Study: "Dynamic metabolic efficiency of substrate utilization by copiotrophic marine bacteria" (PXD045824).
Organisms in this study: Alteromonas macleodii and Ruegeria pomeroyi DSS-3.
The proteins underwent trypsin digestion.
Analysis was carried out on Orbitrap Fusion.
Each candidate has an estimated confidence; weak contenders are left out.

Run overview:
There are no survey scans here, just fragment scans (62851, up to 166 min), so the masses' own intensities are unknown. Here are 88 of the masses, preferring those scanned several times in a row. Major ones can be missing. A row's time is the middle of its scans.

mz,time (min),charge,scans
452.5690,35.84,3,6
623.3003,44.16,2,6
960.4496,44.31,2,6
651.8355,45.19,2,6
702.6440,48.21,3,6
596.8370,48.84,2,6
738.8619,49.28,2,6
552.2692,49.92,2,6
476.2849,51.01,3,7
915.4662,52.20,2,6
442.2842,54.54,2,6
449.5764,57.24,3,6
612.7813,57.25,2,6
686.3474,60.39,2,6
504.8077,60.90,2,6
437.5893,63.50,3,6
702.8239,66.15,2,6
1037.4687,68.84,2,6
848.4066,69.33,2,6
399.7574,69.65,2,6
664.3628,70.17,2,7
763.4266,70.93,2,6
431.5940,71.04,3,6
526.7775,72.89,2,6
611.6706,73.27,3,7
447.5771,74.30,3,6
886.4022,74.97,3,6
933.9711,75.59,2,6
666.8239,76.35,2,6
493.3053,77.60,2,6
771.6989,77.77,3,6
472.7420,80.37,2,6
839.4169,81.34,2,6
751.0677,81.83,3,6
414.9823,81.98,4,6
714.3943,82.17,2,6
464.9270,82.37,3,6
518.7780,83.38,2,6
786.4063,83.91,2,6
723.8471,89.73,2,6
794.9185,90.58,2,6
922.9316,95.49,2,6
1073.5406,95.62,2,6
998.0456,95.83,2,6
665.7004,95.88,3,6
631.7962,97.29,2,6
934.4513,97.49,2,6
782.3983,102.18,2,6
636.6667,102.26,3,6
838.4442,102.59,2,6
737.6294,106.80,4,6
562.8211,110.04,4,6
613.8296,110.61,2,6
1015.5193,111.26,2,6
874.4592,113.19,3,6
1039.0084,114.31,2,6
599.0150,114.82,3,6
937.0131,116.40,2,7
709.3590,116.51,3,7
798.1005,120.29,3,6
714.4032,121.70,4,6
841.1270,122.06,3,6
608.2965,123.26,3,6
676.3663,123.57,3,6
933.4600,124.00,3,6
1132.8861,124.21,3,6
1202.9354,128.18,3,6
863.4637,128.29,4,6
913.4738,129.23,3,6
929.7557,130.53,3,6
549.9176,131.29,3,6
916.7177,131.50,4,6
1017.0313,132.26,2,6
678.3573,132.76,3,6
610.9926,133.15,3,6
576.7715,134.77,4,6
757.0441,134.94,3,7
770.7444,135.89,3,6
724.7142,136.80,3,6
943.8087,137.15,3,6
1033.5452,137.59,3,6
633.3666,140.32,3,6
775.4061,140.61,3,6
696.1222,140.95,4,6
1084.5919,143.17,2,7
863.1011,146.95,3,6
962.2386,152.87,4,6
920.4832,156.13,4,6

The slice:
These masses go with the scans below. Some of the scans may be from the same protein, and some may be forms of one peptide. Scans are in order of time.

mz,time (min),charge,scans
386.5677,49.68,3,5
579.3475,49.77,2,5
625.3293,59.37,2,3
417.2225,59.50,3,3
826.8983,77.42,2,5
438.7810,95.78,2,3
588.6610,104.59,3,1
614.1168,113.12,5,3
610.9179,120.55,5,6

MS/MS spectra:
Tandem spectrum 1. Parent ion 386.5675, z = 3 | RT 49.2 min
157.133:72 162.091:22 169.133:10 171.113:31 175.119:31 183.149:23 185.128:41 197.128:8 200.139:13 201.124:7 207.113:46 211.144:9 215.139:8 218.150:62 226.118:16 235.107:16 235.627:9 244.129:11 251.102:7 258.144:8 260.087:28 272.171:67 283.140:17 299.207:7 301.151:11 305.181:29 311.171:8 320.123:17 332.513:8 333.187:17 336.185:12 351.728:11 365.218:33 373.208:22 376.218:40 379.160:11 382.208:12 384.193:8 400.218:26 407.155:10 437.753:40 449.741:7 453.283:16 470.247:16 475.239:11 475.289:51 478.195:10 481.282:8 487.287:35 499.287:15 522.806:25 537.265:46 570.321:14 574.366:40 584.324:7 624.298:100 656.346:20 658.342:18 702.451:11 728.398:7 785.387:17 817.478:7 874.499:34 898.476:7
Assignment: LAVGDKVVASAK
Estimated probability: 99%
From: Large ribosomal subunit protein uL2 (rplB, Q5LW59)
Fragment ions:
157.133,a2
218.150,y2
475.289,y5
185.128,b2
376.218,y4
437.753,y9++
487.287,y10++
874.499,y9
305.181,y3
400.218,internal-VGDK
522.806,y11++
200.139,y2-H2O
301.151,internal-GDK
702.451,y7
351.728,y7++
258.144,internal-VAS
817.478,y8
201.124,y2-NH3
Likely co-fragmented peptide: FSGDFAK/2 at m/z 386.19, with b2 235.107, y3 365.218, b4 407.155, y5 537.265, y6 624.298

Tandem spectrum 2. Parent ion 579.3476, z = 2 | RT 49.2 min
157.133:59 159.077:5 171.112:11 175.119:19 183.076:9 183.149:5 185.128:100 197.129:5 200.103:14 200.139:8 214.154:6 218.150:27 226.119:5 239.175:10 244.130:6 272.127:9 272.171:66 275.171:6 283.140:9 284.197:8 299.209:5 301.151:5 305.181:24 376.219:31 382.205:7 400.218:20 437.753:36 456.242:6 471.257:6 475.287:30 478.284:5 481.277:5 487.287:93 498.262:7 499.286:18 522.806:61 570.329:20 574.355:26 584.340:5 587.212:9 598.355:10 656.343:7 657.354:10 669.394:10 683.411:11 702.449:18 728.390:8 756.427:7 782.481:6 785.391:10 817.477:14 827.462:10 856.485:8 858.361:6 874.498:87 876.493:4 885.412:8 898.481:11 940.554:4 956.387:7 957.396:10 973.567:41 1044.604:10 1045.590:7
The same neutral mass as scan 1, in a different charge state and at about the same time. Shared peaks include scan 1's y4, y5, y7, y8, y9, y9++, y10++ and y11++.
Assignment: LAVGDKVVASAK
Estimated probability: 99%
From: Large ribosomal subunit protein uL2 (rplB, Q5LW59)
Fragment ions:
185.128,b2
487.287,y10++
874.498,y9
522.806,y11++
157.133,a2
973.567,y10
437.753,y9++
376.219,y4
475.287,y5
218.150,y2
574.355,y6
305.181,y3
400.218,internal-VGDK
702.449,y7
817.477,y8
683.411,b7
171.112,internal-AV
1044.604,y11
284.197,b3
200.139,y2-H2O
856.485,y9-H2O
782.481,b8
456.242,b5
244.130,internal-DK
584.340,b6
301.151,internal-GDK
159.077,internal-AS
478.284,y10-H2O++
940.554,b10

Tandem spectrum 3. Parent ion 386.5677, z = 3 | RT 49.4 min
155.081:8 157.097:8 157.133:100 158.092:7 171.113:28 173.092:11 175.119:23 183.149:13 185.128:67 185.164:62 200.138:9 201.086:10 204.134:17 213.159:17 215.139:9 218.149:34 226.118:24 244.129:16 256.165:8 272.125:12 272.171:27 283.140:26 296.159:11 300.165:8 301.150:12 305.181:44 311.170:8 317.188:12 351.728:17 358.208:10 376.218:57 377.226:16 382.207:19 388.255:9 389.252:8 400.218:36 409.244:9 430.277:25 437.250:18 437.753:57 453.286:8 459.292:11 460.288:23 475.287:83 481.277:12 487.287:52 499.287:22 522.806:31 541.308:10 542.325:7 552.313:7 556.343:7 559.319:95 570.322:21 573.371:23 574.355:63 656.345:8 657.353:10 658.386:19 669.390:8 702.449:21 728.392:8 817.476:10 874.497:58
The same precursor as scan 1 and at about the same time. Shared peaks include that scan's y5, y7, y7++, y8, y9, y9++, y10++ and y11++.
Assignment: LAVGDKVVASAK
Estimated probability: 99%
From: Large ribosomal subunit protein uL2 (rplB, Q5LW59)
Fragment ions:
157.133,a2
475.287,y5
185.128,b2
574.355,y6
874.497,y9
437.753,y9++
376.218,y4
487.287,y10++
305.181,y3
400.218,internal-VGDK
218.149,y2
522.806,y11++
171.113,internal-AV
702.449,y7
351.728,y7++
244.129,internal-DK
301.150,internal-GDK
272.125,internal-VGD
358.208,y4-H2O
817.476,y8
200.138,y2-H2O
409.244,y8++
157.097,internal-VG
556.343,y6-H2O

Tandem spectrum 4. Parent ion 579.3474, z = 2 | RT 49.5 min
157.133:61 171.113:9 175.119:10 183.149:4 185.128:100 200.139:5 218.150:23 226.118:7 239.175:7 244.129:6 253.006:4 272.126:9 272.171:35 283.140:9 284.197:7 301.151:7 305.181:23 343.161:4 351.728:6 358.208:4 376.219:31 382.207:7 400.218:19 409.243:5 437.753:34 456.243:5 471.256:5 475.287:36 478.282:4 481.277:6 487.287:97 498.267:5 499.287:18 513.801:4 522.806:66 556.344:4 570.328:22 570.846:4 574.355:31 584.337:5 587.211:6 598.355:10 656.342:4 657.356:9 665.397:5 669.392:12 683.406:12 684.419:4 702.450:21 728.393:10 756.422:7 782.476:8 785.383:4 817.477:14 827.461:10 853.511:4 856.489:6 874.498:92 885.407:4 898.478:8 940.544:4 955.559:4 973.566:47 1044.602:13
The same precursor as scan 2 and at about the same time. The peaks in common include scan 2's y7, y8, y9, y9++, y10, y10++, y11 and y11++.
Assignment: LAVGDKVVASAK
Estimated probability: 99%
From: Large ribosomal subunit protein uL2 (rplB, Q5LW59)
Fragment ions:
185.128,b2
487.287,y10++
874.498,y9
522.806,y11++
157.133,a2
973.566,y10
475.287,y5
437.753,y9++
376.219,y4
574.355,y6
218.150,y2
305.181,y3
702.450,y7
400.218,internal-VGDK
817.477,y8
1044.602,y11
683.406,b7
272.126,internal-VGD
171.113,internal-AV
782.476,b8
284.197,b3
301.151,internal-GDK
244.129,internal-DK
856.489,y9-H2O
351.728,y7++
409.243,y8++
456.243,b5
584.337,b6
200.139,y2-H2O
665.397,b7-H2O
478.282,y10-H2O++
343.161,internal-AVGD
955.559,y10-H2O
853.511,b9
358.208,y4-H2O
940.544,b10
556.344,y6-H2O
513.801,y11-H2O++

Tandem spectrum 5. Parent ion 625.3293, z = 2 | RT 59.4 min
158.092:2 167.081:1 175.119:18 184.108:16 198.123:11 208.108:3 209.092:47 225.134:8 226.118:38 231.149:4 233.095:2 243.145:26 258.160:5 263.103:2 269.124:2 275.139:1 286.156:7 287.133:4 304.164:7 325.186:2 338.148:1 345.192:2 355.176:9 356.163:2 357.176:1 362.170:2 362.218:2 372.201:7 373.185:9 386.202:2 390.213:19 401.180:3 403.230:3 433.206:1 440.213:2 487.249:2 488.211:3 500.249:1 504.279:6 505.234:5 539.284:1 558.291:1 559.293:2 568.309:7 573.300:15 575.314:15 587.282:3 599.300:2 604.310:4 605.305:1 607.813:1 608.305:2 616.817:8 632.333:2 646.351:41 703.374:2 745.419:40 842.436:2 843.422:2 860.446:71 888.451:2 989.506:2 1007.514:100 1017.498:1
Assignment: NKFDVAATVER
Estimated probability: 99%
From: Large ribosomal subunit protein uL2 (rplB, Q5LW59)
Fragment ions:
1007.514,y9
860.446,y8
646.351,y6
745.419,y7
226.118,b2-NH3
243.145,b2
390.213,b3
175.119,y1
575.314,y5
373.185,b3-NH3
616.817,prec-NH3++
225.134,b2-H2O
372.201,b3-H2O
568.309,y10++
304.164,y2
504.279,y4
604.310,b5
287.133,y2-NH3
488.211,b4-NH3
403.230,y3
587.282,b5-NH3
263.103,internal-FD
989.506,y9-H2O
362.170,internal-FDV
843.422,y8-NH3
386.202,y3-NH3
158.092,y1-NH3
487.249,y4-NH3
362.218,a3
842.436,y8-H2O
558.291,y5-NH3
357.176,internal-DVAA
433.206,internal-FDVA

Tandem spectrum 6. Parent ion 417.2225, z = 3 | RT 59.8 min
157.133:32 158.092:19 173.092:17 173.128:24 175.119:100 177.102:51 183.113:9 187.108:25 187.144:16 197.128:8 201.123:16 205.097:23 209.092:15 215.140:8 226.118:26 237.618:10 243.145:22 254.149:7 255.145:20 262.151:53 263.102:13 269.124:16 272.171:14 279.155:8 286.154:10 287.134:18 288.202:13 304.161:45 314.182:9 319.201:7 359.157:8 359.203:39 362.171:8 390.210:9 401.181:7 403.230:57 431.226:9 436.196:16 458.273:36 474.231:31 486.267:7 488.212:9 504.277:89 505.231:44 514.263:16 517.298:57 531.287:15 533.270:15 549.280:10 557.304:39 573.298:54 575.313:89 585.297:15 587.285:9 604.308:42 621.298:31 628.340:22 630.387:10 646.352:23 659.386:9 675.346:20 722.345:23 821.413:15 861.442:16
Same neutral mass as scan 5, at another charge and at about the same time. Recurring here: scan 5's b3, b5, y1, y2, y3, y4, y5 and y6.
Assignment: NKFDVAATVER
Estimated probability: 99%
From: Large ribosomal subunit protein uL2 (rplB, Q5LW59)
Fragment ions:
175.119,y1
504.277,y4
575.313,y5
403.230,y3
304.161,y2
604.308,b5
557.304,y5-H2O
226.118,b2-NH3
173.128,internal-TV-CO
646.352,y6
628.340,y6-H2O
243.145,b2
675.346,b6
158.092,y1-NH3
287.134,y2-NH3
173.092,internal-AT
201.123,internal-TV
263.102,internal-FD
286.154,y2-H2O
183.113,internal-TV-H2O
390.210,b3
488.212,b4-NH3
587.285,b5-NH3
279.155,y5-H2O++
362.171,internal-FDV
486.267,y4-H2O

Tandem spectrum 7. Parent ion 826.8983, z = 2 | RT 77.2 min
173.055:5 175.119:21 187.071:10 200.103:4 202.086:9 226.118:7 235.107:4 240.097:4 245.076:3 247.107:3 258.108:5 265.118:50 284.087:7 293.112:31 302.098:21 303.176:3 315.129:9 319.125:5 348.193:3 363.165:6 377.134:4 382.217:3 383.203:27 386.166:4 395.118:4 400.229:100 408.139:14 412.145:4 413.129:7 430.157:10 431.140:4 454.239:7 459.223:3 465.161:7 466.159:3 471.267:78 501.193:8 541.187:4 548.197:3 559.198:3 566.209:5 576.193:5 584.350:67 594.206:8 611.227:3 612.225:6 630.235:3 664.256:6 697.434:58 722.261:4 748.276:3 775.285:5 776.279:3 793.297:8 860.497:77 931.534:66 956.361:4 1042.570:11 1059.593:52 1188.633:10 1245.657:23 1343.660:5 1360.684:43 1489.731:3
Assignment: YEDGEQAYILAPQR
Estimated probability: 99%
From: Large ribosomal subunit protein uL2 (rplB, Q5LW59)
Fragment ions:
400.229,y3
471.267,y4
860.497,y7
584.350,y5
931.534,y8
697.434,y6
1059.593,y9
265.118,a2
1360.684,y12
293.112,b2
383.203,y3-NH3
1245.657,y11
302.098,internal-EDG
175.119,y1
408.139,b3
1042.570,y9-NH3
187.071,internal-GE
430.157,internal-DGEQ
1188.633,y10
315.129,internal-GEQ
793.297,b7
594.206,b5
465.161,b4
284.087,internal-EDG-H2O
454.239,y4-NH3
226.118,internal-PQ
363.165,internal-QAY
775.285,b7-H2O
1343.660,y12-NH3
576.193,b5-H2O
173.055,internal-DG
258.108,internal-EQ
566.209,a5
431.140,internal-EDGE
386.166,internal-GEQA
722.261,b6
956.361,b8
235.107,internal-AY
240.097,internal-EQ-H2O
200.103,internal-QA
303.176,y2
1489.731,y13
776.279,b7-NH3
245.076,internal-ED
382.217,y3-H2O
348.193,internal-AYI

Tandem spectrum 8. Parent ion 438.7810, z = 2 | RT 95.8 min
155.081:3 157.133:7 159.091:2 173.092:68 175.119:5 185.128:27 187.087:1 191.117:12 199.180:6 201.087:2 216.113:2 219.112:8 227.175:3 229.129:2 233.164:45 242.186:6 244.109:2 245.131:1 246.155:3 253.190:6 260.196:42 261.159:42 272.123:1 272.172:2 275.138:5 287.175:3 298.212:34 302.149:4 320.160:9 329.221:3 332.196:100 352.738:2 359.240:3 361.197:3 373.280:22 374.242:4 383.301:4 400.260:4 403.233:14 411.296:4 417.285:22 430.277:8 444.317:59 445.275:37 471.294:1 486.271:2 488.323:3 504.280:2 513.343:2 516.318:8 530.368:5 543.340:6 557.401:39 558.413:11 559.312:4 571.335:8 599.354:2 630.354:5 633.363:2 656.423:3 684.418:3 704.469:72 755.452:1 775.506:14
Assignment: TAFIALIK
Estimated probability: 99%
From: Large ribosomal subunit protein uL2 (rplB, Q5LW59)
Fragment ions:
332.196,internal-AFI
704.469,y6
173.092,b2
444.317,y4
233.164,internal-FI-CO
260.196,y2
261.159,internal-FI
557.401,y5
298.212,internal-IAL
185.128,internal-IA
373.280,y3
403.233,internal-AFIA
775.506,y7
191.117,internal-AF-CO
320.160,b3
219.112,internal-AF
157.133,internal-IA-CO
199.180,internal-LI-CO
242.186,y2-H2O
302.149,b3-H2O
411.296,internal-IALI
227.175,internal-LI
155.081,b2-H2O
486.271,b5-H2O
599.354,b6-H2O
352.738,y6++
504.280,b5

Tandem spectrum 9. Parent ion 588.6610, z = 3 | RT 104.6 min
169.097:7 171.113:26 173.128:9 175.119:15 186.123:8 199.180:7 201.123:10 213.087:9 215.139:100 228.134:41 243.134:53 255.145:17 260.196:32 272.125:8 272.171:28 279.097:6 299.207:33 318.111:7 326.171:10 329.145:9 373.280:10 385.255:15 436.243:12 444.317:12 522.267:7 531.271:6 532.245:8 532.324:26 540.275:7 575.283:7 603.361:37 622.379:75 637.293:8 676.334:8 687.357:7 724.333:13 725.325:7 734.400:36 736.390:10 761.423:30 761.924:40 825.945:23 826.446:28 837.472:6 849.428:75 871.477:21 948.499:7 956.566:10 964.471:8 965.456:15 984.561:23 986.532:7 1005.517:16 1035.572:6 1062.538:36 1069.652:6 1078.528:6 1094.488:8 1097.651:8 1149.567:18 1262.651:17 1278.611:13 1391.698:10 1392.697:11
Compared with scan 8, the neutral mass is about 887.41 Da heavier. The peaks in common include that scan's y2, y3 and y4. Shifted by that mass: scan 8's b5 to 1391.698 (b12 here).
Assignment: IEYDPNRTAFIALIK
Estimated probability: 90%
From: Large ribosomal subunit protein uL2 (rplB, Q5LW59)
Fragment ions:
215.139,a2
622.379,y11++
243.134,b2
761.924,y13++ isotope
260.196,y2
761.423,y13++
826.446,y14++ isotope
825.945,y14++
444.317,y4
1392.697,b12 isotope
373.280,y3
1391.698,b12
687.357,internal-PNRTAF
Likely co-fragmented peptide: LGGVDMAFLPR/2 at m/z 588.32, with b2 171.113, y1 175.119, b3 228.134, y2 272.171, y3 385.255, y4 532.324, y5 603.361, y6 734.400, y7 849.428, y8 948.499, y9 1005.517, y10 1062.538

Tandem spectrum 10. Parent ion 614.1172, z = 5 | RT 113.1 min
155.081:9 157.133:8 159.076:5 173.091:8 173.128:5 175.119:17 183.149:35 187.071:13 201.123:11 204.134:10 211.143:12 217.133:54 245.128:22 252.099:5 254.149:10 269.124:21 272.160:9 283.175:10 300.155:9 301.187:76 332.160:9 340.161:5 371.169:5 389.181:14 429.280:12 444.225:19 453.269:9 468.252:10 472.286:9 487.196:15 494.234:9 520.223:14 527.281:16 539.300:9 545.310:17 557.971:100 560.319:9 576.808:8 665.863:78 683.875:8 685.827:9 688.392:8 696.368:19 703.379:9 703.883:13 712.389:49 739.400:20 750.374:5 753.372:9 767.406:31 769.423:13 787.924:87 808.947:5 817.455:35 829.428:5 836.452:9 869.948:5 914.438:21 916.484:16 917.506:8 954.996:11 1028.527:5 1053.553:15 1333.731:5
Assignment: ADIKPGNAM[+15.9949]PFSGMPIGTIVHNIEMKPGK
Estimated probability: 99%
From: Large ribosomal subunit protein uL2 (rplB, Q5LW59)
Fragment ions:
301.187,y3
712.389,y13++
817.455,y15++
767.406,b8
269.124,internal-PGN
914.438,b9
696.368,b7
545.310,y15+++
916.484,y8
527.281,y9++
1053.553,y9
487.196,internal-PGNAM[+15.9949]
389.181,internal-EMK
520.223,internal-PFSGM
187.071,b2
703.883,y13-NH3++
429.280,y4
954.996,y18++
204.134,y2
254.149,b5-H2O++
283.175,y3-H2O
703.379,y13-H2O++
272.160,a3
494.234,internal-HNIE
300.155,b3
332.160,internal-PFS
560.319,y5
683.875,y12++
576.808,y10++
808.947,y15-NH3++
340.161,internal-PGNA
750.374,b8-NH3
159.076,a2
1028.527,y19++

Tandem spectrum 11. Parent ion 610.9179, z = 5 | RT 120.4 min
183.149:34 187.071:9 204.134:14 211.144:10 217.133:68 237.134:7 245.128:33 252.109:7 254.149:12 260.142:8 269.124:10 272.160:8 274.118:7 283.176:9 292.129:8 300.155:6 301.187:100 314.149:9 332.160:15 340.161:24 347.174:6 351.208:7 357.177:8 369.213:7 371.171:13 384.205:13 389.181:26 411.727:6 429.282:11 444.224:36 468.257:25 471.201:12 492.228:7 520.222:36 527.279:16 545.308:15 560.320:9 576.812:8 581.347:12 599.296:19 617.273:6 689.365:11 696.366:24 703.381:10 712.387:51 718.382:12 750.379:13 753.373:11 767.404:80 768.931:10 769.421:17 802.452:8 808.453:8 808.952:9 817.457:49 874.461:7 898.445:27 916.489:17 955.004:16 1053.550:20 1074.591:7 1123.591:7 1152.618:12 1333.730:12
Compared with scan 10, this peptide measures about 16.00 Da lighter. The peaks in common include scan 10's y8, y9, y9++, y10++, y13++, y15++, y15+++ and y18++. Shifted by that mass: that scan's b9 to 898.445.
Assignment: ADIKPGNAMPFSGMPIGTIVHNIEMKPGK
Estimated probability: 99%
From: Large ribosomal subunit protein uL2 (rplB, Q5LW59)
Fragment ions:
301.187,y3
767.404,b8
217.133,internal-PF-CO
712.387,y13++
817.457,y15++
520.222,internal-PFSGM
183.149,internal-PI-CO
245.128,internal-PF
898.445,b9
389.181,internal-PFSG
696.366,b7
340.161,internal-PGNA
1053.550,y9
916.489,y8
955.004,y18++
527.279,y9++
332.160,internal-PFS
545.308,y15+++
204.134,y2
384.205,b8++
750.379,b22+++
471.201,internal-PGNAM
254.149,b5-H2O++
1152.618,y10
718.382,y20+++
429.282,y4
689.365,y6
703.381,y13-H2O++
211.144,internal-PI
269.124,internal-PGN
768.931,y14++
283.176,y3-H2O
187.071,b2
560.320,y5
808.952,y15-H2O++ isotope
314.149,internal-PFS-H2O
292.129,internal-FSG
272.160,a3
576.812,y10++
802.452,y7
357.177,internal-NIE
260.142,internal-MK
808.453,y15-H2O++
252.109,internal-HN
369.213,internal-PIGT
274.118,internal-FSG-H2O
874.461,y16-NH3++
237.134,internal-VH
617.273,internal-PFSGMP
300.155,b3

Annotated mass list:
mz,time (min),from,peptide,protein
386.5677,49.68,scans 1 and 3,LAVGDKVVASAK,rplB
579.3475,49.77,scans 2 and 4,LAVGDKVVASAK,rplB
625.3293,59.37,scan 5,NKFDVAATVER,rplB
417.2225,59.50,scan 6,NKFDVAATVER,rplB
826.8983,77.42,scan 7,YEDGEQAYILAPQR,rplB
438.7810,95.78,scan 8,TAFIALIK,rplB
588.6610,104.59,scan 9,IEYDPNRTAFIALIK,rplB
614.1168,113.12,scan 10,ADIKPGNAM[+15.9949]PFSGMPIGTIVHNIEMKPGK,rplB
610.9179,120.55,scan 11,ADIKPGNAMPFSGMPIGTIVHNIEMKPGK,rplB

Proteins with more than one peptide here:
- Scans 1, 2, 3, 4, 5, 6, 7, 8, 9, 10 and 11: 6 peptides of Large ribosomal subunit protein uL2 (rplB, Q5LW59). These scans cover residues 70-150 of its 280 residues.